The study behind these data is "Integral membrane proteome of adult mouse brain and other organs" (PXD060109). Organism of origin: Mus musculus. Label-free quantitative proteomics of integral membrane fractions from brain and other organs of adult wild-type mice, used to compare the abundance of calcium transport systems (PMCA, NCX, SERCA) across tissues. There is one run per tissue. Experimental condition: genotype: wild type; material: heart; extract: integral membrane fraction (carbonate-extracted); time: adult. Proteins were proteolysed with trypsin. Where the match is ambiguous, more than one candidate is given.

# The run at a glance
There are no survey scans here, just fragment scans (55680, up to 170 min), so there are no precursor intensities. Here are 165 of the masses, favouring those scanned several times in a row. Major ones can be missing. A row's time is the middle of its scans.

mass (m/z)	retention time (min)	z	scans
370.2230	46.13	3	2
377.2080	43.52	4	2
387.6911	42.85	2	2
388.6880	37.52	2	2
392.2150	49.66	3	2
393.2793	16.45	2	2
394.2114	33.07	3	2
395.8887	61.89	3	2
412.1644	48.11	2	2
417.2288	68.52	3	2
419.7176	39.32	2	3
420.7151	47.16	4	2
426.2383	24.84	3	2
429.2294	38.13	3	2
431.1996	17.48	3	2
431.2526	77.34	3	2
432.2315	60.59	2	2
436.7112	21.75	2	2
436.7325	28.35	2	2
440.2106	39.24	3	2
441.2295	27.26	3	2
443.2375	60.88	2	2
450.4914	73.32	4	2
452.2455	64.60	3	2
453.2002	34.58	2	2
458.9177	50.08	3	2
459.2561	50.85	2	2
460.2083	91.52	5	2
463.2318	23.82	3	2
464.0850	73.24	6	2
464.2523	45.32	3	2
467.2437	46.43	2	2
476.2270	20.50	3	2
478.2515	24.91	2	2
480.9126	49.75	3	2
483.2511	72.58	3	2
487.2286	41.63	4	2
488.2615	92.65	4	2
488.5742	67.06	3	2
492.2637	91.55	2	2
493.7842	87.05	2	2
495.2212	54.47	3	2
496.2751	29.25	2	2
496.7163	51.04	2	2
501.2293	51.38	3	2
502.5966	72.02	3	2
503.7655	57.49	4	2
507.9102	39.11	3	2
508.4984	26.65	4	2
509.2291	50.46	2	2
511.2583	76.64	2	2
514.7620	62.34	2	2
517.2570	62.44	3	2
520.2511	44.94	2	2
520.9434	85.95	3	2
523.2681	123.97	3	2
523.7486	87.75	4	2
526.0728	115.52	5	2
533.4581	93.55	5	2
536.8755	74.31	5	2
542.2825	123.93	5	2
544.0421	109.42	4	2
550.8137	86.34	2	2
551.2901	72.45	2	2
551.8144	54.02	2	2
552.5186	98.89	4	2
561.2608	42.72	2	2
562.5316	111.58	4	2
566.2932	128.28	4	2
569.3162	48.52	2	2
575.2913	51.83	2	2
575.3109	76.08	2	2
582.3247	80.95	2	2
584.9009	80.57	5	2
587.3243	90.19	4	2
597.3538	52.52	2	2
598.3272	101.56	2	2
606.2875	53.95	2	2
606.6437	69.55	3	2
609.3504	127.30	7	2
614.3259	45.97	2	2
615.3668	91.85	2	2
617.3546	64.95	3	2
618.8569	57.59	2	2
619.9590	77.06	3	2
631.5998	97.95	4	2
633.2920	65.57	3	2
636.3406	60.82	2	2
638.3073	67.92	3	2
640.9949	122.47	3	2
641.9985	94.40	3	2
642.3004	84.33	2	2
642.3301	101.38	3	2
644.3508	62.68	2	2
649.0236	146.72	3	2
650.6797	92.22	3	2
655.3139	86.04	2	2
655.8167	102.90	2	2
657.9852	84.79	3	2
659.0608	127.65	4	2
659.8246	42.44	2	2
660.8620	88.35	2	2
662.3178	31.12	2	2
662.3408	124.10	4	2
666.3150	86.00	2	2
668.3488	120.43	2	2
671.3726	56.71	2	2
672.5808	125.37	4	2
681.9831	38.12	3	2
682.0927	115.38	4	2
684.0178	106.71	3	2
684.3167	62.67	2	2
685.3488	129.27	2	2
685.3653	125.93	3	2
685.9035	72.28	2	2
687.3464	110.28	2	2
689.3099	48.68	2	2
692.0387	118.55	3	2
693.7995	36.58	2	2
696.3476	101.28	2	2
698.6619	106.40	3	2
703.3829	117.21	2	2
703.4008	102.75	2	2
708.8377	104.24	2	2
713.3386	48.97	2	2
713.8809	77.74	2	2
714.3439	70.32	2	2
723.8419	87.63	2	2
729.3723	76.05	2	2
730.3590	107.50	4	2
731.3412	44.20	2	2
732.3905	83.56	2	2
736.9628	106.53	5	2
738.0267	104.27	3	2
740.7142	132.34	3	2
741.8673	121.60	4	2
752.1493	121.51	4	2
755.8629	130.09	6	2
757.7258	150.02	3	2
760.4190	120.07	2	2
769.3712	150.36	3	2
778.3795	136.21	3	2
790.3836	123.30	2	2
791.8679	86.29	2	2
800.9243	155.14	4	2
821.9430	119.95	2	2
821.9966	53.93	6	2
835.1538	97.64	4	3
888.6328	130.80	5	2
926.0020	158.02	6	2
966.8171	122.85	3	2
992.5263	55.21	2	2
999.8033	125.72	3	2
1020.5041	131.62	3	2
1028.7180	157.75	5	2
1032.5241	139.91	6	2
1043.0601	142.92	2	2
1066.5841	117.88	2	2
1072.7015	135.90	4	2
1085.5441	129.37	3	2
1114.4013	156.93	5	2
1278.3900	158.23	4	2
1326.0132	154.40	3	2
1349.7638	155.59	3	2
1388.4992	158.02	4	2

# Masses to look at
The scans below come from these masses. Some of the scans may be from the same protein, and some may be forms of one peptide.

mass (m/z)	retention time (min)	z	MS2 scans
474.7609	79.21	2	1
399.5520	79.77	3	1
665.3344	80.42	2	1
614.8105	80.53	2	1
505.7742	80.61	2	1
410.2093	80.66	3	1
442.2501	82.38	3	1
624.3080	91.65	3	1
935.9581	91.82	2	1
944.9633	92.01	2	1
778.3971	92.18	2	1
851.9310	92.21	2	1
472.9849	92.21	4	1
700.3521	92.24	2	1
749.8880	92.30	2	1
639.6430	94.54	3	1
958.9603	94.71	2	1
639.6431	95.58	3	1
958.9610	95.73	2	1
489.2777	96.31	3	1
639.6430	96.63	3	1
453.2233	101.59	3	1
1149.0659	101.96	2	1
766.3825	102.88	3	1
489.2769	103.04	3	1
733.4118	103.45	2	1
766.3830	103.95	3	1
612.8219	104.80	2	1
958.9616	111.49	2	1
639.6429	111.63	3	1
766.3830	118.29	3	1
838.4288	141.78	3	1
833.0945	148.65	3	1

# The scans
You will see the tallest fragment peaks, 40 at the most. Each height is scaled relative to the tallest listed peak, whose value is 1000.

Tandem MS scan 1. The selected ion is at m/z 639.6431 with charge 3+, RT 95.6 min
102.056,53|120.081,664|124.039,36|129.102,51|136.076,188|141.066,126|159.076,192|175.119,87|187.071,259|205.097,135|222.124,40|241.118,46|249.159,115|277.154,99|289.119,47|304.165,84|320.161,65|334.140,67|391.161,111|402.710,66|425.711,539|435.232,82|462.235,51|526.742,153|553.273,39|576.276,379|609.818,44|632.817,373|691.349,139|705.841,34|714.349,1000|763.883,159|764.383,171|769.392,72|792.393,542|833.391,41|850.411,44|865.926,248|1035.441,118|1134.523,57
Match: GEFGVYLVSDGS[+27.9949]SRPYR [45%]; else GEFGVYLVSDGSS[+27.9949]RPYR [45%]
Protein: NADH dehydrogenase [ubiquinone] iron-sulfur protein 2, mitochondrial (Ndufs2, Q91WD5)
Fragment assignments for the leading candidate:
| m/z | ion |
|---|---|
| 102.056 | imm E |
| 120.081 | imm F |
| 136.076 | imm Y |
| 159.076 | a2 |
| 175.119 | y1 |
| 187.071 | b2 |
| 205.097 | internal FG |
| 249.159 | internal YL-28 |
| 277.154 | internal YL |
| 304.165 | internal FGV |
| 320.161 | internal GVY |
| 334.140 | b3 |
| 391.161 | b4 |
| 425.711 | y7^2 |
| 435.232 | y3 |
| 526.742 | y9^2 |
| 576.276 | y10^2 |
| 632.817 | y11^2 |
| 705.841 | y12-17^2 |
| 714.349 | y12^2 |
| 763.883 | y13^2 |
| 764.383 | y13^2 M+1 |
| 792.393 | y14^2 |
| 833.391 | y7-17 |
| 850.411 | y7 |
| 865.926 | y15^2 |
| 1035.441 | y9-17 |
| 1134.523 | y10-17 |

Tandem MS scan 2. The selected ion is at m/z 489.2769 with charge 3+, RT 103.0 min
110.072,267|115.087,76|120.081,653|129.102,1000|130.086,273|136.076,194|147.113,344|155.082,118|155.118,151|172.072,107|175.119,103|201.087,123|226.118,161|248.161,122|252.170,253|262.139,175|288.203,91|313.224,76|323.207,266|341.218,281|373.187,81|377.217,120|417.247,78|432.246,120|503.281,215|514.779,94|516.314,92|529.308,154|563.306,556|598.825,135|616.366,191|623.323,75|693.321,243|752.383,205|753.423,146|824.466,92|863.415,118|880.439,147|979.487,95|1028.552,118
Match: [+27.9949]-IKAPGFAHLAGLDK [75%]; else IK[+27.9949]APGFAHLAGLDK [10%]
Protein: NADH dehydrogenase [ubiquinone] iron-sulfur protein 2, mitochondrial (Ndufs2, Q91WD5)
Fragment assignments for the leading candidate:
| m/z | ion |
|---|---|
| 110.072 | imm H |
| 120.081 | imm F |
| 129.102 | y1-18 |
| 130.086 | y1-17 |
| 147.113 | y1 |
| 155.082 | internal PG |
| 226.118 | internal APG |
| 252.170 | b2-18 |
| 262.139 | y2 |
| 313.224 | a3 |
| 323.207 | b3-18 |
| 341.218 | b3 |
| 373.187 | internal APGF |
| 377.217 | y7^2 |
| 432.246 | y4 |
| 503.281 | y5 |
| 514.779 | y10^2 |
| 563.306 | y11^2 |
| 598.825 | y12^2 |
| 616.366 | y6 |
| 753.423 | y7 |
| 824.466 | y8 |
| 1028.552 | y10 |

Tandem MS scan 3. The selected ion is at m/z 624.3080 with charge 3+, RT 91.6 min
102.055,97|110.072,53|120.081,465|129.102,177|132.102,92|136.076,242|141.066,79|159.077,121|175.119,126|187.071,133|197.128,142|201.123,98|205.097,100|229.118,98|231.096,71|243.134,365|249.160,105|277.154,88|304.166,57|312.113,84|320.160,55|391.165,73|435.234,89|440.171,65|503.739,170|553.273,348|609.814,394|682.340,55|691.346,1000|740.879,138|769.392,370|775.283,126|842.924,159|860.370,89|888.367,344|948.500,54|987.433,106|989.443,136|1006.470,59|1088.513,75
Match: GEFGVYLVSDGSS[-18.0106]RPYR [35%]; else GEFGVYLVSDGS[-18.0106]SRPYR [35%]; else GEFGVYLVSD[-18.0106]GSSRPYR [10%]
Protein: NADH dehydrogenase [ubiquinone] iron-sulfur protein 2, mitochondrial (Ndufs2, Q91WD5)
Fragment assignments for the leading candidate:
| m/z | ion |
|---|---|
| 102.055 | imm E |
| 120.081 | imm F |
| 136.076 | imm Y |
| 159.077 | a2 |
| 175.119 | y1 |
| 187.071 | b2 |
| 205.097 | internal FG |
| 249.160 | internal YL-28 |
| 277.154 | internal YL |
| 304.166 | internal FGV |
| 320.160 | internal GVY |
| 391.165 | b4 |
| 435.234 | y3 |
| 503.739 | y9^2 |
| 553.273 | y10^2 |
| 609.814 | y11^2 |
| 682.340 | y12-18^2 |
| 691.346 | y12^2 |
| 740.879 | y13^2 |
| 769.392 | y14^2 |
| 842.924 | y15^2 |
| 989.443 | y9-17 |
| 1006.470 | y9 |
| 1088.513 | y10-17 |

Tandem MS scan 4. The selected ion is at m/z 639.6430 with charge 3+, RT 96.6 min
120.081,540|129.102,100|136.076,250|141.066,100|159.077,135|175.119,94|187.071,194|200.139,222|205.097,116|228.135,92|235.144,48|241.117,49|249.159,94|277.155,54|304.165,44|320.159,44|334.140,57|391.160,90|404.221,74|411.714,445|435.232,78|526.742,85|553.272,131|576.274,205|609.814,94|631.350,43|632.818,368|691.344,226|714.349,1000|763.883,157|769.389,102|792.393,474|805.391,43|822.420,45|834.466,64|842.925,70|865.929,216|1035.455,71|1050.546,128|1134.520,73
Match: GEFGVYLVS[+27.9949]DGSSRPYR [85%]
Protein: NADH dehydrogenase [ubiquinone] iron-sulfur protein 2, mitochondrial (Ndufs2, Q91WD5)
Fragment assignments:
| m/z | ion |
|---|---|
| 120.081 | imm F |
| 136.076 | imm Y |
| 159.077 | a2 |
| 175.119 | y1 |
| 187.071 | b2 |
| 205.097 | internal FG |
| 249.159 | internal YL-28 |
| 277.155 | internal YL |
| 304.165 | internal FGV |
| 320.159 | internal GVY |
| 334.140 | b3 |
| 391.160 | b4 |
| 411.714 | y7^2 |
| 435.232 | y3 |
| 526.742 | y9^2 |
| 576.274 | y10^2 |
| 632.818 | y11^2 |
| 714.349 | y12^2 |
| 763.883 | y13^2 |
| 792.393 | y14^2 |
| 805.391 | y7-17 |
| 822.420 | y7 |
| 865.929 | y15^2 |
| 1035.455 | y9-17 |

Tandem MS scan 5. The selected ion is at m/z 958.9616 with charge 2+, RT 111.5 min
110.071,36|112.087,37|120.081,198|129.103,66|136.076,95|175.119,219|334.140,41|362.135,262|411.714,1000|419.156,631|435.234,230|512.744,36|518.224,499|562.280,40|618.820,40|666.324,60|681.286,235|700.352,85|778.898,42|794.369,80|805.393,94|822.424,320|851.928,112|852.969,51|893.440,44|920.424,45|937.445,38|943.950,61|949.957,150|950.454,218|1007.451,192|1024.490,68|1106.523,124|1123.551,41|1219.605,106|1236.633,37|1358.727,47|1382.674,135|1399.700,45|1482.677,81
The same neutral mass as scan 4, in a different charge state, but 15 min later. A modification may sit on another residue here, which would move the fragments between the two sites. Recurring here: that scan's y1, y3 and y7.
Match: [+27.9949]-GEFGVYLVSDGSSRPYR [90%]
Protein: NADH dehydrogenase [ubiquinone] iron-sulfur protein 2, mitochondrial (Ndufs2, Q91WD5)
Fragment assignments:
| m/z | ion |
|---|---|
| 112.087 | imm R-17 |
| 120.081 | imm F |
| 136.076 | imm Y |
| 175.119 | y1 |
| 334.140 | a3 |
| 362.135 | b3 |
| 419.156 | b4 |
| 435.234 | y3 |
| 512.744 | y9^2 |
| 518.224 | b5 |
| 562.280 | y10^2 |
| 618.820 | y11^2 |
| 681.286 | b6 |
| 700.352 | y12^2 |
| 794.369 | b7 |
| 805.393 | y7-17 |
| 822.424 | y7 |
| 851.928 | y15^2 |
| 893.440 | b8 |
| 920.424 | y8-17 |
| 937.445 | y8 |
| 949.957 | precursor-18^2 |
| 950.454 | precursor-17^2 |
| 1007.451 | y9-17 |
| 1024.490 | y9 |
| 1106.523 | y10-17 |
| 1123.551 | y10 |
| 1219.605 | y11-17 |
| 1236.633 | y11 |
| 1382.674 | y12-17 |
| 1399.700 | y12 |
| 1482.677 | b14 |

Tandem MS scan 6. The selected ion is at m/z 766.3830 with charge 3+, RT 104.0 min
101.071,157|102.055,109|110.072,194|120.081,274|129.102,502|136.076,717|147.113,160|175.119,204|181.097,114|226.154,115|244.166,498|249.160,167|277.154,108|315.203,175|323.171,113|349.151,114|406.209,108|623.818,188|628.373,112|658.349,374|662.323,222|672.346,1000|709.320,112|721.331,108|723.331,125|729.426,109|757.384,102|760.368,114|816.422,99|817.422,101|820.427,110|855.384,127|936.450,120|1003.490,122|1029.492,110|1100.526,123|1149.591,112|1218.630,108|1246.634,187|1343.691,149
Match: LYTEGYQVPPGAT[+27.9949]YTAIEAPK [75%]; else LYTEGYQVPPGATYT[+27.9949]AIEAPK [10%]
Protein: NADH dehydrogenase [ubiquinone] iron-sulfur protein 2, mitochondrial (Ndufs2, Q91WD5)
Fragment assignments for the leading candidate:
| m/z | ion |
|---|---|
| 101.071 | imm Q |
| 102.055 | imm E |
| 129.102 | y1-18 |
| 136.076 | imm Y |
| 147.113 | y1 |
| 226.154 | y2-18 |
| 244.166 | y2 |
| 249.160 | a2 |
| 277.154 | b2 |
| 315.203 | y3 |
| 323.171 | internal PPGA |
| 349.151 | internal GYQ |
| 623.818 | y12^2 |
| 628.373 | y6 |
| 672.346 | y13^2 |
| 709.320 | b6-18 |
| 855.384 | b7 |
| 936.450 | b8-18 |
| 1149.591 | y11 |
| 1246.634 | y12 |
| 1343.691 | y13 |

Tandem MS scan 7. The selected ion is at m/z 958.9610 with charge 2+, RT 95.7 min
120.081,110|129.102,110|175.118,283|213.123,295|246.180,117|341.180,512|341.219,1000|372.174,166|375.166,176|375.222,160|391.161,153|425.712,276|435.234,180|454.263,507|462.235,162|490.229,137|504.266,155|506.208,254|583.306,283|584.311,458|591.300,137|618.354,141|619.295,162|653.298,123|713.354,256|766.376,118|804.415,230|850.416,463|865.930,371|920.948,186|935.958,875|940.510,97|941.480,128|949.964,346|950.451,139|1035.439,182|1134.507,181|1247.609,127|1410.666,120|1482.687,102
Match: GEFGVYLVSDGS[+27.9949]SRPYR [45%]; else GEFGVYLVSDGSS[+27.9949]RPYR [45%]
Protein: NADH dehydrogenase [ubiquinone] iron-sulfur protein 2, mitochondrial (Ndufs2, Q91WD5)
Fragment assignments for the leading candidate:
| m/z | ion |
|---|---|
| 120.081 | imm F |
| 175.118 | y1 |
| 391.161 | b4 |
| 435.234 | y3 |
| 462.235 | a5 |
| 490.229 | b5 |
| 653.298 | b6 |
| 766.376 | b7 |
| 850.416 | y7 |
| 865.930 | y15^2 |
| 950.451 | precursor-17^2 |
| 1035.439 | y9-17 |
| 1134.507 | y10-17 |
| 1247.609 | y11-17 |
| 1410.666 | y12-17 |
| 1482.687 | b14 |

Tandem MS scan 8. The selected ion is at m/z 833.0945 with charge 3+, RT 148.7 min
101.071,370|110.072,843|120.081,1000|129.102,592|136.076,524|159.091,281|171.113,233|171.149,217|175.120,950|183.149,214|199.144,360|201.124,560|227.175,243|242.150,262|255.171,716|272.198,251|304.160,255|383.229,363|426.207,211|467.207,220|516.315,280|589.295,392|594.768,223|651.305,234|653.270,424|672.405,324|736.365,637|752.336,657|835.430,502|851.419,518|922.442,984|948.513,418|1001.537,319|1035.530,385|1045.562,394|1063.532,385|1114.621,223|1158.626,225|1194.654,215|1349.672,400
Match: [+27.9949]-GHMLADVVAIIGTQDIVFGEIDR [70%]
Protein: NADH dehydrogenase [ubiquinone] iron-sulfur protein 2, mitochondrial (Ndufs2, Q91WD5), if the peptide is right
Fragment assignments:
| m/z | ion |
|---|---|
| 101.071 | imm Q |
| 110.072 | imm H |
| 120.081 | imm F |
| 171.113 | internal VA |
| 171.149 | internal VV-28 |
| 175.120 | y1 |
| 199.144 | internal VV |
| 227.175 | internal II |
| 426.207 | b8^2 |
| 467.207 | b4 |
| 589.295 | y5 |
| 653.270 | b6 |
| 736.365 | y6 |
| 752.336 | b7 |
| 835.430 | y7 |
| 851.419 | b8 |
| 922.442 | b9 |
| 948.513 | y8 |
| 1035.530 | b10 |
| 1063.532 | y9 |
| 1349.672 | y12 |

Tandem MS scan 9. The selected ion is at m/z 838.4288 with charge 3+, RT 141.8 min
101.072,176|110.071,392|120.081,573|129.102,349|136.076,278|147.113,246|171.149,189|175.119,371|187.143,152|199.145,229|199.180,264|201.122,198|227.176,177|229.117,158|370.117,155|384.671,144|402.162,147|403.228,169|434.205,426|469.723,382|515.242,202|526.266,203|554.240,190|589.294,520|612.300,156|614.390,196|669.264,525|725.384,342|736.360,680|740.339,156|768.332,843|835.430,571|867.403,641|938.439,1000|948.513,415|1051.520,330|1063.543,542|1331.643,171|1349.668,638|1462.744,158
Match: [+27.9949]-GHM[+15.9949]LADVVAIIGTQDIVFGEIDR [80%]
Protein: NADH dehydrogenase [ubiquinone] iron-sulfur protein 2, mitochondrial (Ndufs2, Q91WD5), if the peptide is right
Fragment assignments:
| m/z | ion |
|---|---|
| 101.072 | imm Q |
| 110.071 | imm H |
| 120.081 | imm F |
| 171.149 | internal VV-28 |
| 175.119 | y1 |
| 199.145 | internal VV |
| 199.180 | internal II-28 |
| 201.122 | internal DI-28 |
| 227.176 | internal II |
| 229.117 | internal DI |
| 370.117 | b3 |
| 384.671 | b7^2 |
| 402.162 | internal GTQD |
| 403.228 | y3 |
| 434.205 | b8^2 |
| 469.723 | b9^2 |
| 515.242 | y4-17 |
| 526.266 | b10^2 |
| 554.240 | b5 |
| 589.294 | y5 |
| 669.264 | b6 |
| 736.360 | y6 |
| 740.339 | a7 |
| 768.332 | b7 |
| 835.430 | y7 |
| 867.403 | b8 |
| 938.439 | b9 |
| 948.513 | y8 |
| 1051.520 | b10 |
| 1063.543 | y9 |
| 1349.668 | y12 |
| 1462.744 | y13 |

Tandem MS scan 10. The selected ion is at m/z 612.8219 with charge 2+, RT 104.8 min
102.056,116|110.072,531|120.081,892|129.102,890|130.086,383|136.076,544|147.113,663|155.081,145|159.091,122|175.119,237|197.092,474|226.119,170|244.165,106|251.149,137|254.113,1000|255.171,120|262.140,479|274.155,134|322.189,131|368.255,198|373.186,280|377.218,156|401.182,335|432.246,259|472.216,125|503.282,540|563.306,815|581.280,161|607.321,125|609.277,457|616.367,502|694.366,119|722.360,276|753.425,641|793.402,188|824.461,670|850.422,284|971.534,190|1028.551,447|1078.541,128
Match: [+27.9949]-APGFAHLAGLDK [85%]
Protein: NADH dehydrogenase [ubiquinone] iron-sulfur protein 2, mitochondrial (Ndufs2, Q91WD5)
Fragment assignments:
| m/z | ion |
|---|---|
| 110.072 | imm H |
| 120.081 | imm F |
| 129.102 | y1-18 |
| 130.086 | y1-17 |
| 147.113 | y1 |
| 155.081 | internal PG |
| 197.092 | b2 |
| 226.119 | a3 |
| 251.149 | internal HL |
| 254.113 | b3 |
| 262.140 | y2 |
| 322.189 | internal AHL |
| 373.186 | a4 |
| 377.218 | y7^2 |
| 401.182 | b4 |
| 432.246 | y4 |
| 472.216 | b5 |
| 503.282 | y5 |
| 563.306 | y11^2 |
| 581.280 | a6 |
| 609.277 | b6 |
| 616.367 | y6 |
| 694.366 | a7 |
| 722.360 | b7 |
| 753.425 | y7 |
| 793.402 | b8 |
| 824.461 | y8 |
| 850.422 | b9 |
| 971.534 | y9 |
| 1028.551 | y10 |
| 1078.541 | b11 |

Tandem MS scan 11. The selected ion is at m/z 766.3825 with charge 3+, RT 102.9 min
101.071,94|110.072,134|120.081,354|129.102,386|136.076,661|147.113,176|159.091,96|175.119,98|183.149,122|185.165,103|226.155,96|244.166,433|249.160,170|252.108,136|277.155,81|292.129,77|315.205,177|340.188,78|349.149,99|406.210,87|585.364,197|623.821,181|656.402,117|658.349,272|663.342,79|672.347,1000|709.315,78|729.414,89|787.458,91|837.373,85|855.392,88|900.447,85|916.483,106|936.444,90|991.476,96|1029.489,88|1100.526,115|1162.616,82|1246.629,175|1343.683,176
Match: LYTEGYQVPPGAT[+27.9949]YTAIEAPK [35%]
Protein: NADH dehydrogenase [ubiquinone] iron-sulfur protein 2, mitochondrial (Ndufs2, Q91WD5), if the peptide is right
Fragment assignments:
| m/z | ion |
|---|---|
| 101.071 | imm Q |
| 129.102 | y1-18 |
| 136.076 | imm Y |
| 147.113 | y1 |
| 226.155 | y2-18 |
| 244.166 | y2 |
| 249.160 | a2 |
| 277.155 | b2 |
| 292.129 | internal YQ |
| 315.205 | y3 |
| 349.149 | internal GYQ |
| 623.821 | y12^2 |
| 663.342 | y13-18^2 |
| 672.347 | y13^2 |
| 709.315 | b6-18 |
| 729.414 | y7 |
| 837.373 | b7-18 |
| 855.392 | b7 |
| 936.444 | b8-18 |
| 1246.629 | y12 |
| 1343.683 | y13 |

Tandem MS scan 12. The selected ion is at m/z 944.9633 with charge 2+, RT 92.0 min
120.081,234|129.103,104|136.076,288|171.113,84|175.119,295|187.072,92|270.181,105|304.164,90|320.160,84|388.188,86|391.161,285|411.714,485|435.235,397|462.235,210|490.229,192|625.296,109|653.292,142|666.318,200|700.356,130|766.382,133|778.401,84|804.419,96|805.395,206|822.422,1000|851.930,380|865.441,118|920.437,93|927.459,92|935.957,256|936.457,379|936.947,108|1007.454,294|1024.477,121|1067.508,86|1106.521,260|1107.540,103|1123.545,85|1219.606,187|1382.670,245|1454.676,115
Against scan 4, the neutral mass is about 28.00 Da lighter. Shared peaks include that scan's b2, b4, y1, y3 and y7. Moved by the same mass, divided by the ion's charge: scan 4's y12^2 to 700.356, y14^2 to 778.401, y15^2 to 851.930.
Match: GEFGVYLVSDGSSRPYR [99%]
Protein: NADH dehydrogenase [ubiquinone] iron-sulfur protein 2, mitochondrial (Ndufs2, Q91WD5)
Fragment assignments:
| m/z | ion |
|---|---|
| 120.081 | imm F |
| 136.076 | imm Y |
| 175.119 | y1 |
| 187.072 | b2 |
| 304.164 | internal FGV |
| 320.160 | internal GVY |
| 391.161 | b4 |
| 435.235 | y3 |
| 462.235 | a5 |
| 490.229 | b5 |
| 625.296 | a6 |
| 653.292 | b6 |
| 700.356 | y12^2 |
| 766.382 | b7 |
| 778.401 | y14^2 |
| 804.419 | y7-18 |
| 805.395 | y7-17 |
| 822.422 | y7 |
| 851.930 | y15^2 |
| 865.441 | b8 |
| 920.437 | y8-17 |
| 935.957 | precursor-18^2 |
| 936.457 | precursor-17^2 |
| 1007.454 | y9-17 |
| 1024.477 | y9 |
| 1067.508 | b10 |
| 1106.521 | b11-18 |
| 1123.545 | y10 |
| 1219.606 | y11-17 |
| 1382.670 | y12-17 |
| 1454.676 | b14 |

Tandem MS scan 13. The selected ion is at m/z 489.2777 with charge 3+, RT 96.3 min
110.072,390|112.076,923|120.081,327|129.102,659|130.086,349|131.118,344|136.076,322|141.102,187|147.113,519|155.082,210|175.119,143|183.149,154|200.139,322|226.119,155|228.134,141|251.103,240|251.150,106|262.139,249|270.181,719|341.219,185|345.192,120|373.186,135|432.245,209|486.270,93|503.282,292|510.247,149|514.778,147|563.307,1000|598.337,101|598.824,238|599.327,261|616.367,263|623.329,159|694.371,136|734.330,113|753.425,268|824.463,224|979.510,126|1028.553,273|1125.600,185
Relative to scan 10, the neutral mass is about 241.18 Da heavier. Recurring here: that scan's y2, y4, y5, y6, y7, y8, y10 and y11^2.
Match: IK[+27.9949]APGFAHLAGLDK [70%]; else [+27.9949]-IKAPGFAHLAGLDK [20%]
Protein: NADH dehydrogenase [ubiquinone] iron-sulfur protein 2, mitochondrial (Ndufs2, Q91WD5)
Fragment assignments for the leading candidate:
| m/z | ion |
|---|---|
| 110.072 | imm H |
| 120.081 | imm F |
| 129.102 | y1-18 |
| 130.086 | y1-17 |
| 147.113 | y1 |
| 155.082 | internal PG |
| 200.139 | internal K[+27.9949]A-28 |
| 226.119 | internal APG |
| 228.134 | internal K[+27.9949]A |
| 251.150 | internal HL |
| 262.139 | y2 |
| 270.181 | b2 |
| 341.219 | b3 |
| 373.186 | internal APGF |
| 432.245 | y4 |
| 486.270 | y9^2 |
| 503.282 | y5 |
| 510.247 | internal PGFAH |
| 514.778 | y10^2 |
| 563.307 | y11^2 |
| 598.824 | y12^2 |
| 599.327 | y12^2 M+1 |
| 616.367 | y6 |
| 623.329 | internal PGFAHL |
| 753.425 | y7 |
| 824.463 | y8 |
| 1028.553 | y10 |
| 1125.600 | y11 |

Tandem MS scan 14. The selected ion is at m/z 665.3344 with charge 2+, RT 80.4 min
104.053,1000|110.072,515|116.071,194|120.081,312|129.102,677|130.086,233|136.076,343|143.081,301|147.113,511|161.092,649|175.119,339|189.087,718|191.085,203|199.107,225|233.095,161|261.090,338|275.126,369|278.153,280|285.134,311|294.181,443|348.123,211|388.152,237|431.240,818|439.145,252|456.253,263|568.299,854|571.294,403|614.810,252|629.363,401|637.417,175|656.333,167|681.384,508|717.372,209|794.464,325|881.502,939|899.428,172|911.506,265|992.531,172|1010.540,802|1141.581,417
Match: TSMESLIHHFK [99%]
Protein: NADH dehydrogenase [ubiquinone] iron-sulfur protein 2, mitochondrial (Ndufs2, Q91WD5)
Fragment assignments:
| m/z | ion |
|---|---|
| 104.053 | imm M |
| 110.072 | imm H |
| 120.081 | imm F |
| 129.102 | y1-18 |
| 130.086 | y1-17 |
| 147.113 | y1 |
| 161.092 | a2 |
| 189.087 | b2 |
| 233.095 | internal ME-28 |
| 261.090 | internal ME |
| 275.126 | internal HH |
| 285.134 | internal HF |
| 294.181 | y2 |
| 348.123 | internal SME |
| 431.240 | y3 |
| 568.299 | y4 |
| 571.294 | y9^2 |
| 614.810 | y10^2 |
| 656.333 | precursor-18^2 |
| 681.384 | y5 |
| 794.464 | y6 |
| 881.502 | y7 |
| 899.428 | b8 |
| 992.531 | y8-18 |
| 1010.540 | y8 |
| 1141.581 | y9 |

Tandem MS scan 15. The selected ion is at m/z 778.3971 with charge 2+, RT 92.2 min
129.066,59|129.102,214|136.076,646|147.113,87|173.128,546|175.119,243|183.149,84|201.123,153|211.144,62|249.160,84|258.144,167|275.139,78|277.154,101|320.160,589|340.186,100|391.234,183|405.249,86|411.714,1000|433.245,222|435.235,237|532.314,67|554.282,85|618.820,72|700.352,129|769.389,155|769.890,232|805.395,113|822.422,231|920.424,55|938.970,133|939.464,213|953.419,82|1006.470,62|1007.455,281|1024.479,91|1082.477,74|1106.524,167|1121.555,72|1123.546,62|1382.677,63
Relative to scan 12, this peptide measures about 333.13 Da lighter. Recurring here: scan 12's y1, y3, y7, y9, y10 and y12^2. Moved by the same mass: scan 12's b6 to 320.160 (b3 here), b7 to 433.245 (b4 here), b8 to 532.314 (b5 here), b14 to 1121.555 (b11 here).
Match: GVYLVSDGSSRPYR [99%]
Protein: NADH dehydrogenase [ubiquinone] iron-sulfur protein 2, mitochondrial (Ndufs2, Q91WD5)
Fragment assignments:
| m/z | ion |
|---|---|
| 129.102 | a2 |
| 136.076 | imm Y |
| 175.119 | y1 |
| 249.160 | internal YL-28 |
| 277.154 | internal YL |
| 320.160 | b3 |
| 405.249 | a4 |
| 411.714 | y7^2 |
| 433.245 | b4 |
| 435.235 | y3 |
| 532.314 | b5 |
| 618.820 | y11^2 |
| 700.352 | y12^2 |
| 769.389 | precursor-18^2 |
| 769.890 | precursor-17^2 |
| 805.395 | y7-17 |
| 822.422 | y7 |
| 920.424 | y8-17 |
| 1006.470 | y9-18 |
| 1007.455 | y9-17 |
| 1024.479 | y9 |
| 1106.524 | y10-17 |
| 1121.555 | b11 |
| 1123.546 | y10 |
| 1382.677 | y12-17 |

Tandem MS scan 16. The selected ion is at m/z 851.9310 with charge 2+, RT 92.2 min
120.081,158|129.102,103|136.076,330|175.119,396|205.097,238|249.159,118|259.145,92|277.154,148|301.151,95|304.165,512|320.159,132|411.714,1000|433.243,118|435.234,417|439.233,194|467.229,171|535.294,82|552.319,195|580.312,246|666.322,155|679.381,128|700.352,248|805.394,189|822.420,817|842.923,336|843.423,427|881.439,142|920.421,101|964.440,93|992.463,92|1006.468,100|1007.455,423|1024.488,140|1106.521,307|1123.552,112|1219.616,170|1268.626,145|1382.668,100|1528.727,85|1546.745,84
Compared with scan 15, this peptide measures about 147.07 Da heavier. Shared peaks include that scan's y1, y3, y7, y7^2, y9, y10 and y12^2. Moved by the same mass: scan 15's b3 to 467.229 (b4 here), b4 to 580.312 (b5 here), b5 to 679.381 (b6 here), b11 to 1268.626 (b12 here).
Match: FGVYLVSDGSSRPYR [99%]
Protein: NADH dehydrogenase [ubiquinone] iron-sulfur protein 2, mitochondrial (Ndufs2, Q91WD5)
Fragment assignments:
| m/z | ion |
|---|---|
| 120.081 | imm F |
| 136.076 | imm Y |
| 175.119 | y1 |
| 205.097 | b2 |
| 249.159 | internal YL-28 |
| 277.154 | internal YL |
| 304.165 | b3 |
| 320.159 | internal GVY |
| 411.714 | y7^2 |
| 433.243 | internal GVYL |
| 435.234 | y3 |
| 439.233 | a4 |
| 467.229 | b4 |
| 552.319 | a5 |
| 580.312 | b5 |
| 679.381 | b6 |
| 700.352 | y12^2 |
| 805.394 | y7-17 |
| 822.420 | y7 |
| 842.923 | precursor-18^2 |
| 843.423 | precursor-17^2 |
| 881.439 | b8 |
| 920.421 | y8-17 |
| 1006.468 | y9-18 |
| 1007.455 | y9-17 |
| 1024.488 | y9 |
| 1106.521 | y10-17 |
| 1123.552 | y10 |
| 1219.616 | y11-17 |
| 1268.626 | b12 |
| 1382.668 | y12-17 |

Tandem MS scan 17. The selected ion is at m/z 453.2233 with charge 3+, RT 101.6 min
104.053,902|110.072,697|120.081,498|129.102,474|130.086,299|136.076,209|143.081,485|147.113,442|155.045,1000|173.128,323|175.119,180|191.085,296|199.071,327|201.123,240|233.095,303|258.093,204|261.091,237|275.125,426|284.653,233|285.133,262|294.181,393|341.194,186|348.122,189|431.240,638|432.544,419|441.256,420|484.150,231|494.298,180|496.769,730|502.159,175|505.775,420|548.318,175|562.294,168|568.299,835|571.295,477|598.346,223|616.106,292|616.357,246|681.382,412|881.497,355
Against scan 14, this peptide measures about 27.99 Da heavier. The peaks in common include that scan's y1, y2, y3, y4, y5, y7 and y9^2.
Match: [+27.9949]-TSMESLIHHFK [70%]; else TS[+27.9949]MESLIHHFK [10%]; else T[+27.9949]SMESLIHHFK [5%]
Protein: NADH dehydrogenase [ubiquinone] iron-sulfur protein 2, mitochondrial (Ndufs2, Q91WD5)
Fragment assignments for the leading candidate:
| m/z | ion |
|---|---|
| 104.053 | imm M |
| 110.072 | imm H |
| 120.081 | imm F |
| 129.102 | y1-18 |
| 130.086 | y1-17 |
| 147.113 | y1 |
| 173.128 | internal SL-28 |
| 199.071 | b2-18 |
| 201.123 | internal SL |
| 233.095 | internal ME-28 |
| 261.091 | internal ME |
| 275.125 | internal HH |
| 284.653 | y4^2 |
| 285.133 | internal HF |
| 294.181 | y2 |
| 341.194 | y5^2 |
| 348.122 | b3 |
| 431.240 | y3 |
| 441.256 | y7^2 |
| 496.769 | y8-18^2 |
| 505.775 | y8^2 |
| 562.294 | y9-18^2 |
| 568.299 | y4 |
| 571.295 | y9^2 |
| 681.382 | y5 |
| 881.497 | y7 |

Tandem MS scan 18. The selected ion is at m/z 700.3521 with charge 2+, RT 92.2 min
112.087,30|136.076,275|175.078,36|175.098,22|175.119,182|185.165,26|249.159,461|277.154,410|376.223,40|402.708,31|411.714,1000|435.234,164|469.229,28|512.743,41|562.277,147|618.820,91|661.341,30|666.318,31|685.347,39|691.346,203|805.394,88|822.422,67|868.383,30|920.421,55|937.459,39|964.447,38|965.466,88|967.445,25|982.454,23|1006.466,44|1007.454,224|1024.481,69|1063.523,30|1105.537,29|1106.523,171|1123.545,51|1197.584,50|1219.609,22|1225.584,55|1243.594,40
Relative to scan 15, the neutral mass is about 156.09 Da lighter. Shared peaks include scan 15's y1, y3, y7, y7^2, y9, y10 and y11^2. Moved by the same mass: scan 15's b4 to 277.154 (b2 here), b5 to 376.223 (b3 here), b11 to 965.466 (b9 here).
Match: YLVSDGSSRPYR [99%]
Protein: NADH dehydrogenase [ubiquinone] iron-sulfur protein 2, mitochondrial (Ndufs2, Q91WD5)
Fragment assignments:
| m/z | ion |
|---|---|
| 112.087 | imm R-17 |
| 136.076 | imm Y |
| 175.119 | y1 |
| 249.159 | a2 |
| 277.154 | b2 |
| 376.223 | b3 |
| 402.708 | y7-18^2 |
| 411.714 | y7^2 |
| 435.234 | y3 |
| 469.229 | y8^2 |
| 512.743 | y9^2 |
| 562.277 | y10^2 |
| 618.820 | y11^2 |
| 661.341 | y5-17 |
| 691.346 | precursor-18^2 |
| 805.394 | y7-17 |
| 822.422 | y7 |
| 920.421 | y8-17 |
| 965.466 | b9 |
| 1006.466 | y9-18 |
| 1007.454 | y9-17 |
| 1024.481 | y9 |
| 1105.537 | y10-18 |
| 1106.523 | y10-17 |
| 1123.545 | y10 |
| 1197.584 | a11 |
| 1219.609 | y11-17 |
| 1225.584 | b11 |

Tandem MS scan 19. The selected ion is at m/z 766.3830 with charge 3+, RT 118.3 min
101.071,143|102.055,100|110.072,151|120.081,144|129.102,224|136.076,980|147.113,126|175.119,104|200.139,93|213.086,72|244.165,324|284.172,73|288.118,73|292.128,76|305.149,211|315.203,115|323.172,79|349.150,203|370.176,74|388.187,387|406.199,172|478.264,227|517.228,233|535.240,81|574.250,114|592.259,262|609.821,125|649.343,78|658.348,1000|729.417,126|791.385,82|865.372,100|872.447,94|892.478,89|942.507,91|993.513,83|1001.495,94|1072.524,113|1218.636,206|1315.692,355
Match: [+27.9949]-LYTEGYQVPPGATYTAIEAPK [85%]
Protein: NADH dehydrogenase [ubiquinone] iron-sulfur protein 2, mitochondrial (Ndufs2, Q91WD5)
Fragment assignments:
| m/z | ion |
|---|---|
| 101.071 | imm Q |
| 102.055 | imm E |
| 129.102 | y1-18 |
| 136.076 | imm Y |
| 147.113 | y1 |
| 244.165 | y2 |
| 288.118 | internal TEG |
| 292.128 | internal YQ |
| 305.149 | b2 |
| 315.203 | y3 |
| 323.172 | internal PPGA |
| 349.150 | internal GYQ |
| 388.187 | b3-18 |
| 406.199 | b3 |
| 517.228 | b4-18 |
| 535.240 | b4 |
| 574.250 | b5-18 |
| 592.259 | b5 |
| 609.821 | y12^2 |
| 649.343 | y13-18^2 |
| 658.348 | y13^2 |
| 729.417 | y7 |
| 865.372 | b7-18 |
| 892.478 | y8 |
| 1218.636 | y12 |
| 1315.692 | y13 |

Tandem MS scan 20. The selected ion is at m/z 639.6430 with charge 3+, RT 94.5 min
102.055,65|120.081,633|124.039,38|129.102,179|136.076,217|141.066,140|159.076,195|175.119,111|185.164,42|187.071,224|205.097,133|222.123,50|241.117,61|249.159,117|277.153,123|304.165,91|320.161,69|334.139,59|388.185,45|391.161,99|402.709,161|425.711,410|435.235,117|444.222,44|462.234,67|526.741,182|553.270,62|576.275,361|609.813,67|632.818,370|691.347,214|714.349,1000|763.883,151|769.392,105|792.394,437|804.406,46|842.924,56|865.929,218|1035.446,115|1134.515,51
Match: GEFGVYLVSDGS[+27.9949]SRPYR [45%]; else GEFGVYLVSDGSS[+27.9949]RPYR [45%]
Protein: NADH dehydrogenase [ubiquinone] iron-sulfur protein 2, mitochondrial (Ndufs2, Q91WD5)
Fragment assignments for the leading candidate:
| m/z | ion |
|---|---|
| 102.055 | imm E |
| 120.081 | imm F |
| 136.076 | imm Y |
| 159.076 | a2 |
| 175.119 | y1 |
| 187.071 | b2 |
| 205.097 | internal FG |
| 249.159 | internal YL-28 |
| 277.153 | internal YL |
| 304.165 | internal FGV |
| 320.161 | internal GVY |
| 334.139 | b3 |
| 391.161 | b4 |
| 425.711 | y7^2 |
| 435.235 | y3 |
| 526.741 | y9^2 |
| 576.275 | y10^2 |
| 632.818 | y11^2 |
| 714.349 | y12^2 |
| 763.883 | y13^2 |
| 792.394 | y14^2 |
| 865.929 | y15^2 |
| 1035.446 | y9-17 |
| 1134.515 | y10-17 |

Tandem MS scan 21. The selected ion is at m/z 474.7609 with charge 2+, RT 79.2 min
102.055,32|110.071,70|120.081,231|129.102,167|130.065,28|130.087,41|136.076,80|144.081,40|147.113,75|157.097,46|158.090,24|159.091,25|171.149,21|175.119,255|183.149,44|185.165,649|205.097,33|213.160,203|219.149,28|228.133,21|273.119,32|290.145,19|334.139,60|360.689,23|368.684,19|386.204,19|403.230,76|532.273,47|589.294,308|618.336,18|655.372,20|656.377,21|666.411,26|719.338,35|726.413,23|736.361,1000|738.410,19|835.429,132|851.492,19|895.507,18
Match: IVFGEIDR [99%]
Protein: NADH dehydrogenase [ubiquinone] iron-sulfur protein 2, mitochondrial (Ndufs2, Q91WD5)
Fragment assignments:
| m/z | ion |
|---|---|
| 102.055 | imm E |
| 120.081 | imm F |
| 158.090 | y1-17 |
| 175.119 | y1 |
| 185.165 | a2 |
| 205.097 | internal FG |
| 213.160 | b2 |
| 273.119 | y2-17 |
| 290.145 | y2 |
| 334.139 | internal FGE |
| 368.684 | y6^2 |
| 386.204 | y3-17 |
| 403.230 | y3 |
| 532.273 | y4 |
| 589.294 | y5 |
| 719.338 | y6-17 |
| 736.361 | y6 |
| 835.429 | y7 |

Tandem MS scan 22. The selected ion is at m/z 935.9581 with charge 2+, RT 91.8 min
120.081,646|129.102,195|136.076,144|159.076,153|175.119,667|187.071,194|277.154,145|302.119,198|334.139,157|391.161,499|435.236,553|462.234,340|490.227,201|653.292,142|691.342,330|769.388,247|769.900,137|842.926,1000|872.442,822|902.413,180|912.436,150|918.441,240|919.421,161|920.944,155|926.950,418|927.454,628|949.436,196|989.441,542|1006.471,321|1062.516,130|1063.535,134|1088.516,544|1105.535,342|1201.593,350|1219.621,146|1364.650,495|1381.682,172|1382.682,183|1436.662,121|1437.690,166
Match: GEFGVYLVSDGSS[-18.0106]RPYR [40%]; else GEFGVYLVSDGS[-18.0106]SRPYR [40%]; else GEFGVYLVSD[-18.0106]GSSRPYR [10%]
Protein: NADH dehydrogenase [ubiquinone] iron-sulfur protein 2, mitochondrial (Ndufs2, Q91WD5)
Fragment assignments for the leading candidate:
| m/z | ion |
|---|---|
| 120.081 | imm F |
| 136.076 | imm Y |
| 159.076 | a2 |
| 175.119 | y1 |
| 187.071 | b2 |
| 277.154 | internal YL |
| 334.139 | b3 |
| 391.161 | b4 |
| 435.236 | y3 |
| 462.234 | a5 |
| 490.227 | b5 |
| 653.292 | b6 |
| 691.342 | y12^2 |
| 769.388 | y14^2 |
| 842.926 | y15^2 |
| 902.413 | y8-17 |
| 926.950 | precursor-18^2 |
| 927.454 | precursor-17^2 |
| 989.441 | y9-17 |
| 1006.471 | y9 |
| 1088.516 | y10-17 |
| 1105.535 | y10 |
| 1201.593 | y11-17 |
| 1364.650 | y12-17 |
| 1381.682 | y12 |
| 1382.682 | y12 M+1 |
| 1436.662 | b14 |

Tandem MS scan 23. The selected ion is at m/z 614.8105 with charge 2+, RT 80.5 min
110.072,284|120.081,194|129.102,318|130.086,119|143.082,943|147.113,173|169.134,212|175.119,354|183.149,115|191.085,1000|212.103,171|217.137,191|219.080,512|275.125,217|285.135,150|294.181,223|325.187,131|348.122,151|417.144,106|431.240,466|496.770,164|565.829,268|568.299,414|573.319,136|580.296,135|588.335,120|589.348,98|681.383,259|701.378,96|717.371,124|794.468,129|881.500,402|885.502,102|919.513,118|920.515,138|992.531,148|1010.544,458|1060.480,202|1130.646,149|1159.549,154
Compared with scan 14, the neutral mass is about 101.05 Da lighter. The peaks in common include that scan's y1, y2, y3, y4, y5, y6, y7 and y8.
Match: SMESLIHHFK [99%]
Protein: NADH dehydrogenase [ubiquinone] iron-sulfur protein 2, mitochondrial (Ndufs2, Q91WD5)
Fragment assignments:
| m/z | ion |
|---|---|
| 110.072 | imm H |
| 120.081 | imm F |
| 129.102 | y1-18 |
| 130.086 | y1-17 |
| 147.113 | y1 |
| 191.085 | a2 |
| 219.080 | b2 |
| 275.125 | internal HH |
| 285.135 | internal HF |
| 294.181 | y2 |
| 348.122 | b3 |
| 417.144 | b4-18 |
| 431.240 | y3 |
| 496.770 | y8-18^2 |
| 568.299 | y4 |
| 681.383 | y5 |
| 794.468 | y6 |
| 881.500 | y7 |
| 992.531 | y8-18 |
| 1010.544 | y8 |

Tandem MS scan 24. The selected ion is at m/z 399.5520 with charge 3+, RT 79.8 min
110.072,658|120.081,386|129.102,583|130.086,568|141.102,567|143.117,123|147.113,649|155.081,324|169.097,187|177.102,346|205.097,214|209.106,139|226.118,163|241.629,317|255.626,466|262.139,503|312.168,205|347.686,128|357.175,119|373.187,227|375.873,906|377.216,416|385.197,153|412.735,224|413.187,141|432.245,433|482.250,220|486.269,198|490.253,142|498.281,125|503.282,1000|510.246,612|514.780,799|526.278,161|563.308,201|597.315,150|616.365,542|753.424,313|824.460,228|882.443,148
Relative to scan 10, this peptide measures about 28.00 Da lighter. Recurring here: that scan's y2, y4, y5, y6, y7, y7^2, y8 and y11^2. Shifted by that mass: scan 10's b2 to 169.097, b3 to 226.118, b4 to 373.187.
Match: APGFAHLAGLDK [99%]
Protein: NADH dehydrogenase [ubiquinone] iron-sulfur protein 2, mitochondrial (Ndufs2, Q91WD5)
Fragment assignments:
| m/z | ion |
|---|---|
| 110.072 | imm H |
| 120.081 | imm F |
| 129.102 | y1-18 |
| 130.086 | y1-17 |
| 141.102 | a2 |
| 147.113 | y1 |
| 155.081 | internal PG |
| 169.097 | b2 |
| 177.102 | internal GF-28 |
| 205.097 | internal GF |
| 226.118 | b3 |
| 262.139 | y2 |
| 347.686 | b7^2 |
| 357.175 | internal AGLD |
| 373.187 | b4 |
| 375.873 | y11^3 |
| 377.216 | y7^2 |
| 412.735 | y8^2 |
| 432.245 | y4 |
| 486.269 | y9^2 |
| 503.282 | y5 |
| 510.246 | internal PGFAH |
| 514.780 | y10^2 |
| 563.308 | y11^2 |
| 616.365 | y6 |
| 753.424 | y7 |
| 824.460 | y8 |

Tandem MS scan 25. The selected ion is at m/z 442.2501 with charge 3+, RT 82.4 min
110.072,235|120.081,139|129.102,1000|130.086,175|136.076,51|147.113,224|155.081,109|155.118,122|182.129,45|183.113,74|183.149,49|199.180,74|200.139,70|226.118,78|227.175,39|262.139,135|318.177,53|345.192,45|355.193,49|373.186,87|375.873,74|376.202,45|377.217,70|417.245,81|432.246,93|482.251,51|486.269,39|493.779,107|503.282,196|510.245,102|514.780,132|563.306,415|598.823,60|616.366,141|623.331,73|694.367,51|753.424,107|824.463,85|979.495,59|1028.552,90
Relative to scan 24, the neutral mass is about 128.09 Da heavier. Shared peaks include that scan's y6, y7, y7^2, y8, y9^2, y10^2, y11^2 and y11^3.
Match: KAPGFAHLAGLDK [99%]
Protein: NADH dehydrogenase [ubiquinone] iron-sulfur protein 2, mitochondrial (Ndufs2, Q91WD5)
Fragment assignments:
| m/z | ion |
|---|---|
| 110.072 | imm H |
| 120.081 | imm F |
| 129.102 | y1-18 |
| 130.086 | y1-17 |
| 147.113 | y1 |
| 155.081 | internal PG |
| 182.129 | b2-18 |
| 183.113 | b2-17 |
| 200.139 | b2 |
| 226.118 | internal APG |
| 262.139 | y2 |
| 355.193 | b7^2 |
| 373.186 | internal APGF |
| 375.873 | y11^3 |
| 377.217 | y7^2 |
| 432.246 | y4 |
| 486.269 | y9^2 |
| 503.282 | y5 |
| 510.245 | internal PGFAH |
| 514.780 | y10^2 |
| 563.306 | y11^2 |
| 598.823 | y12^2 |
| 616.366 | y6 |
| 623.331 | internal PGFAHL |
| 753.424 | y7 |
| 824.463 | y8 |
| 1028.552 | y10 |

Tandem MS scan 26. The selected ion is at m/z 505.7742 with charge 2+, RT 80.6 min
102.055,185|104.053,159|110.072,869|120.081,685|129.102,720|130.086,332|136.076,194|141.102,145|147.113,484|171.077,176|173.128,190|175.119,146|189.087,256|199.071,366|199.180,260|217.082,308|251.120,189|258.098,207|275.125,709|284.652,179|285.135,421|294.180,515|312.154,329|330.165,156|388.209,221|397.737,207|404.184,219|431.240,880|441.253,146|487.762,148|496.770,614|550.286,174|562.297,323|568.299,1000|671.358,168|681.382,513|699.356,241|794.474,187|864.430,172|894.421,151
Compared with scan 23, this peptide measures about 218.07 Da lighter. The peaks in common include scan 23's y1, y2, y3, y4, y5 and y6.
Match: ESLIHHFK [99%]
Protein: NADH dehydrogenase [ubiquinone] iron-sulfur protein 2, mitochondrial (Ndufs2, Q91WD5)
Fragment assignments:
| m/z | ion |
|---|---|
| 102.055 | a1 |
| 110.072 | imm H |
| 120.081 | imm F |
| 129.102 | y1-18 |
| 130.086 | y1-17 |
| 147.113 | y1 |
| 189.087 | a2 |
| 199.071 | b2-18 |
| 217.082 | b2 |
| 275.125 | internal HH |
| 284.652 | y4^2 |
| 285.135 | internal HF |
| 294.180 | y2 |
| 312.154 | b3-18 |
| 330.165 | b3 |
| 388.209 | internal IHH |
| 397.737 | y6^2 |
| 431.240 | y3 |
| 441.253 | y7^2 |
| 496.770 | precursor-18^2 |
| 550.286 | y4-18 |
| 562.297 | b5-18 |
| 568.299 | y4 |
| 681.382 | y5 |
| 699.356 | b6-18 |
| 794.474 | y6 |
| 864.430 | b7 |

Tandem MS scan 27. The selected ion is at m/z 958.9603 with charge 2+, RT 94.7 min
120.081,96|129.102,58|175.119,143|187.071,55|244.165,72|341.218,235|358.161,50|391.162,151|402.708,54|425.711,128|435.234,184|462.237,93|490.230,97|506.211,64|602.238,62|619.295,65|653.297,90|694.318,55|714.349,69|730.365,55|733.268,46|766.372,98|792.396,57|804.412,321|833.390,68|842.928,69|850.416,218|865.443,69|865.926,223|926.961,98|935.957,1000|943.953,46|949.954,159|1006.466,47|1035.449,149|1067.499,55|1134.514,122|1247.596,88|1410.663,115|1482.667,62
Match: GEFGVYLVSDGS[+27.9949]SRPYR [45%]; else GEFGVYLVSDGSS[+27.9949]RPYR [45%]
Protein: NADH dehydrogenase [ubiquinone] iron-sulfur protein 2, mitochondrial (Ndufs2, Q91WD5)
Fragment assignments for the leading candidate:
| m/z | ion |
|---|---|
| 120.081 | imm F |
| 175.119 | y1 |
| 187.071 | b2 |
| 391.162 | b4 |
| 435.234 | y3 |
| 462.237 | a5 |
| 490.230 | b5 |
| 653.297 | b6 |
| 714.349 | y12^2 |
| 766.372 | b7 |
| 792.396 | y14^2 |
| 833.390 | y7-17 |
| 850.416 | y7 |
| 865.443 | b8 |
| 865.926 | y15^2 |
| 949.954 | precursor-18^2 |
| 1035.449 | y9-17 |
| 1067.499 | b10 |
| 1134.514 | y10-17 |
| 1247.596 | y11-17 |
| 1410.663 | y12-17 |
| 1482.667 | b14 |

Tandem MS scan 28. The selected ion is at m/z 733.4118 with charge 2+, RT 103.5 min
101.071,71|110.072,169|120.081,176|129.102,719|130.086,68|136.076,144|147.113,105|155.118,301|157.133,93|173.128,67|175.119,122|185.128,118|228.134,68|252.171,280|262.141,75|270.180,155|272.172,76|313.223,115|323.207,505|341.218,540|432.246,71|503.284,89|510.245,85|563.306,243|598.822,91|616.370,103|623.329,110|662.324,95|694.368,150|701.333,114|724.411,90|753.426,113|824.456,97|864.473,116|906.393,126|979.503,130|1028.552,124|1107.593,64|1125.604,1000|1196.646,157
Compared with scan 10, the neutral mass is about 241.18 Da heavier. Shared peaks include that scan's y2, y4, y5, y6, y7, y8, y10 and y11^2.
Match: [+27.9949]-IKAPGFAHLAGLDK [80%]
Protein: NADH dehydrogenase [ubiquinone] iron-sulfur protein 2, mitochondrial (Ndufs2, Q91WD5), if the peptide is right
Fragment assignments:
| m/z | ion |
|---|---|
| 110.072 | imm H |
| 120.081 | imm F |
| 129.102 | y1-18 |
| 130.086 | y1-17 |
| 147.113 | y1 |
| 157.133 | internal LA-28 |
| 185.128 | internal LA |
| 252.171 | b2-18 |
| 262.141 | y2 |
| 270.180 | b2 |
| 313.223 | a3 |
| 323.207 | b3-18 |
| 341.218 | b3 |
| 432.246 | y4 |
| 503.284 | y5 |
| 510.245 | internal PGFAH |
| 563.306 | y11^2 |
| 598.822 | y12^2 |
| 616.370 | y6 |
| 623.329 | internal PGFAHL |
| 724.411 | precursor-18^2 |
| 753.426 | y7 |
| 824.456 | y8 |
| 1028.552 | y10 |
| 1107.593 | y11-18 |
| 1125.604 | y11 |
| 1196.646 | y12 |

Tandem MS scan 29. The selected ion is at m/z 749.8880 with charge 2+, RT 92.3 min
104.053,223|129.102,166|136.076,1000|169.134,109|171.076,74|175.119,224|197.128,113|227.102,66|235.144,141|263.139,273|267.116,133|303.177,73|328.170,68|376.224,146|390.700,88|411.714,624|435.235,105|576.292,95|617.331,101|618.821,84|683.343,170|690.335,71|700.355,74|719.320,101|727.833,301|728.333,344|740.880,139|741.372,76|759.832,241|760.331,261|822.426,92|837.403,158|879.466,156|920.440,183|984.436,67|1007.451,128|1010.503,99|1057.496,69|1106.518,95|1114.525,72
Relative to scan 15, this peptide measures about 57.02 Da lighter. The peaks in common include scan 15's y1, y3, y7, y7^2, y11^2 and y12^2. Shifted by that mass: that scan's b3 to 263.139 (b2 here), b4 to 376.224 (b3 here).
Match: VYLVSDGSSRPYR [99%]
Protein: NADH dehydrogenase [ubiquinone] iron-sulfur protein 2, mitochondrial (Ndufs2, Q91WD5)
Fragment assignments:
| m/z | ion |
|---|---|
| 136.076 | imm Y |
| 175.119 | y1 |
| 235.144 | a2 |
| 263.139 | b2 |
| 376.224 | b3 |
| 411.714 | y7^2 |
| 435.235 | y3 |
| 618.821 | y11^2 |
| 700.355 | y12^2 |
| 740.880 | precursor-18^2 |
| 741.372 | precursor-17^2 |
| 822.426 | y7 |
| 1007.451 | y9-17 |
| 1106.518 | y10-17 |

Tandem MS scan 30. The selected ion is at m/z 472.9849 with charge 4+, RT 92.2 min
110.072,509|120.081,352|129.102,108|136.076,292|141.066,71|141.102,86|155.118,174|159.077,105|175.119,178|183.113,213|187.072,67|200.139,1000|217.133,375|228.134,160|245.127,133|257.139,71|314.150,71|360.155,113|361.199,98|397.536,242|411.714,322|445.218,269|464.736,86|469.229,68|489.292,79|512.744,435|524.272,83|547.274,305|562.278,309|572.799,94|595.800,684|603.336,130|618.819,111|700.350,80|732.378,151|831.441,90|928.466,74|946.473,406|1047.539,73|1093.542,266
Same neutral mass as scan 12, at another charge and at about the same time. Recurring here: that scan's b2, y1 and y12^2.
Match: GEFGVYLVSDGSSRPYR [99%]
Protein: NADH dehydrogenase [ubiquinone] iron-sulfur protein 2, mitochondrial (Ndufs2, Q91WD5)
Fragment assignments:
| m/z | ion |
|---|---|
| 120.081 | imm F |
| 136.076 | imm Y |
| 159.077 | a2 |
| 175.119 | y1 |
| 187.072 | b2 |
| 411.714 | y7^2 |
| 469.229 | y8^2 |
| 512.744 | y9^2 |
| 562.278 | y10^2 |
| 618.819 | y11^2 |
| 700.350 | y12^2 |

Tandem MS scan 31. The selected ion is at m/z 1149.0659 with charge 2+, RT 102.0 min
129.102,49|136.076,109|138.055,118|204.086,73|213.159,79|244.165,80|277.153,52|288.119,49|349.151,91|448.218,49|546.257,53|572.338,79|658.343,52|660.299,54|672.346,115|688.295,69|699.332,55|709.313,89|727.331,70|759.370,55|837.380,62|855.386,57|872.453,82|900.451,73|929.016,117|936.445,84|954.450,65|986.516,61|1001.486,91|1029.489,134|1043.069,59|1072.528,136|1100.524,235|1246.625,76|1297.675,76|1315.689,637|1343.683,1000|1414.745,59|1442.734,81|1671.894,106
Match: LYTEGYQVPPGATYT[+27.9949]AIEAPK [20%]; else LYTEGYQVPPGAT[+27.9949]YTAIEAPK [15%]
Protein: NADH dehydrogenase [ubiquinone] iron-sulfur protein 2, mitochondrial (Ndufs2, Q91WD5), if the peptide is right
Fragment assignments for the leading candidate:
| m/z | ion |
|---|---|
| 129.102 | y1-18 |
| 136.076 | imm Y |
| 244.165 | y2 |
| 277.153 | b2 |
| 288.119 | internal TEG |
| 349.151 | internal GYQ |
| 448.218 | internal GYQV |
| 546.257 | b5-18 |
| 672.346 | y13^2 |
| 699.332 | a6 |
| 709.313 | b6-18 |
| 727.331 | b6 |
| 837.380 | b7-18 |
| 855.386 | b7 |
| 936.445 | b8-18 |
| 954.450 | b8 |
| 1246.625 | y12 |
| 1343.683 | y13 |
| 1442.734 | y14 |

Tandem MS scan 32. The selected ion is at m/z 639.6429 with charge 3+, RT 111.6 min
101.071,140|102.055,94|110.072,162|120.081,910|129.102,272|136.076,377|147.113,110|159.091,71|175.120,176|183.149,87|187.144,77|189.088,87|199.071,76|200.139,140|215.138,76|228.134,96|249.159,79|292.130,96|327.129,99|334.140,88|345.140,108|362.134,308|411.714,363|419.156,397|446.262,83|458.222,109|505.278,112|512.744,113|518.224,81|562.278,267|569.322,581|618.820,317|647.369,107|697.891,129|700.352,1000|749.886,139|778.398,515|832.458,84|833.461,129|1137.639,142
Same neutral mass as scan 5, in a different charge state and at about the same time. The peaks in common include that scan's b3, b4, b5, y1, y9^2, y10^2, y11^2 and y12^2.
Match: [+27.9949]-GEFGVYLVSDGSSRPYR [90%]
Protein: NADH dehydrogenase [ubiquinone] iron-sulfur protein 2, mitochondrial (Ndufs2, Q91WD5)
Fragment assignments:
| m/z | ion |
|---|---|
| 102.055 | imm E |
| 120.081 | imm F |
| 136.076 | imm Y |
| 175.120 | y1 |
| 334.140 | a3 |
| 362.134 | b3 |
| 411.714 | y7^2 |
| 419.156 | b4 |
| 512.744 | y9^2 |
| 518.224 | b5 |
| 562.278 | y10^2 |
| 618.820 | y11^2 |
| 700.352 | y12^2 |
| 749.886 | y13^2 |
| 778.398 | y14^2 |

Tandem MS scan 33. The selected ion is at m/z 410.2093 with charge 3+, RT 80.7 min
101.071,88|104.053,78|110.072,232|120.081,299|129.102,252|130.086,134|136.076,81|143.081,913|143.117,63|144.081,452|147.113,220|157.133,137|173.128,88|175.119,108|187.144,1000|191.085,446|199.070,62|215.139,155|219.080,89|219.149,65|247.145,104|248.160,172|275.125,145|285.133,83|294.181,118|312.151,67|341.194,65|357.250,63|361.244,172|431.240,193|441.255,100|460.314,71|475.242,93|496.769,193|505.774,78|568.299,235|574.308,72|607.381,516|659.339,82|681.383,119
The same neutral mass as scan 23, in a different charge state and at about the same time. The peaks in common include that scan's b2, y1, y2, y3, y4 and y5.
Match: SMESLIHHFK [99%]
Protein: NADH dehydrogenase [ubiquinone] iron-sulfur protein 2, mitochondrial (Ndufs2, Q91WD5)
Fragment assignments:
| m/z | ion |
|---|---|
| 104.053 | imm M |
| 110.072 | imm H |
| 120.081 | imm F |
| 129.102 | y1-18 |
| 130.086 | y1-17 |
| 147.113 | y1 |
| 191.085 | a2 |
| 219.080 | b2 |
| 294.181 | y2 |
| 341.194 | y5^2 |
| 431.240 | y3 |
| 441.255 | y7^2 |
| 496.769 | y8-18^2 |
| 505.774 | y8^2 |
| 568.299 | y4 |
| 681.383 | y5 |

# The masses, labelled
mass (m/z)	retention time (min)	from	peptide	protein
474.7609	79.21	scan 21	IVFGEIDR	Ndufs2
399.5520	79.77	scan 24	APGFAHLAGLDK	Ndufs2
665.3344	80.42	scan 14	TSMESLIHHFK	Ndufs2
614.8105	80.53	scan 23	SMESLIHHFK	Ndufs2
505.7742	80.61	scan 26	ESLIHHFK	Ndufs2
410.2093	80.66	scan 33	SMESLIHHFK	Ndufs2
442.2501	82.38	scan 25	KAPGFAHLAGLDK	Ndufs2
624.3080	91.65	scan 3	GEFGVYLVSDGSS[-18.0106]RPYR (site uncertain)	Ndufs2
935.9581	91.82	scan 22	GEFGVYLVSDGSS[-18.0106]RPYR (site uncertain)	Ndufs2
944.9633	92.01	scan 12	GEFGVYLVSDGSSRPYR	Ndufs2
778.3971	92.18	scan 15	GVYLVSDGSSRPYR	Ndufs2
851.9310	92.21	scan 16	FGVYLVSDGSSRPYR	Ndufs2
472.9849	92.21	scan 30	GEFGVYLVSDGSSRPYR	Ndufs2
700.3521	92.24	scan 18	YLVSDGSSRPYR	Ndufs2
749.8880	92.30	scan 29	VYLVSDGSSRPYR	Ndufs2
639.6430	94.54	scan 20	GEFGVYLVSDGS[+27.9949]SRPYR (site uncertain)	Ndufs2
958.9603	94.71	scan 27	GEFGVYLVSDGS[+27.9949]SRPYR (site uncertain)	Ndufs2
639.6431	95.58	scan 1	GEFGVYLVSDGS[+27.9949]SRPYR (site uncertain)	Ndufs2
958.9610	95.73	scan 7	GEFGVYLVSDGS[+27.9949]SRPYR (site uncertain)	Ndufs2
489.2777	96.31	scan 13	IK[+27.9949]APGFAHLAGLDK (site uncertain)	Ndufs2
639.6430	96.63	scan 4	GEFGVYLVS[+27.9949]DGSSRPYR	Ndufs2
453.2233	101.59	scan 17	[+27.9949]-TSMESLIHHFK (site uncertain)	Ndufs2
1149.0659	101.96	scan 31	LYTEGYQVPPGATYT[+27.9949]AIEAPK (only a guess)	Ndufs2, if the peptide is right
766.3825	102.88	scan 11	LYTEGYQVPPGAT[+27.9949]YTAIEAPK (only a guess)	Ndufs2, if the peptide is right
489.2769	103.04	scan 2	[+27.9949]-IKAPGFAHLAGLDK (site uncertain)	Ndufs2
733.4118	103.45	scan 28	[+27.9949]-IKAPGFAHLAGLDK (uncertain)	Ndufs2, if the peptide is right
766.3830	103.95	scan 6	LYTEGYQVPPGAT[+27.9949]YTAIEAPK (site uncertain)	Ndufs2
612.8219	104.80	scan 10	[+27.9949]-APGFAHLAGLDK	Ndufs2
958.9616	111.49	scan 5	[+27.9949]-GEFGVYLVSDGSSRPYR	Ndufs2
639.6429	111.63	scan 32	[+27.9949]-GEFGVYLVSDGSSRPYR	Ndufs2
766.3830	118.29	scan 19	[+27.9949]-LYTEGYQVPPGATYTAIEAPK	Ndufs2
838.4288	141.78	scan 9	[+27.9949]-GHM[+15.9949]LADVVAIIGTQDIVFGEIDR (uncertain)	Ndufs2, if the peptide is right
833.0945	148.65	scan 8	[+27.9949]-GHMLADVVAIIGTQDIVFGEIDR (uncertain)	Ndufs2, if the peptide is right

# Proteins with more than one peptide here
- Scans 1, 2, 3, 4, 5, 6, 7, 10, 12, 13, 14, 15, 16, 17, 18, 19, 20, 21, 22, 23, 24, 25, 26, 27, 29, 30, 32 and 33: 13 peptides of NADH dehydrogenase [ubiquinone] iron-sulfur protein 2, mitochondrial (Ndufs2, Q91WD5). These scans cover residues 373-421, 424-437 and 456-463 of its 463 residues. Scans 8, 9, 11, 28 and 31 may belong here too.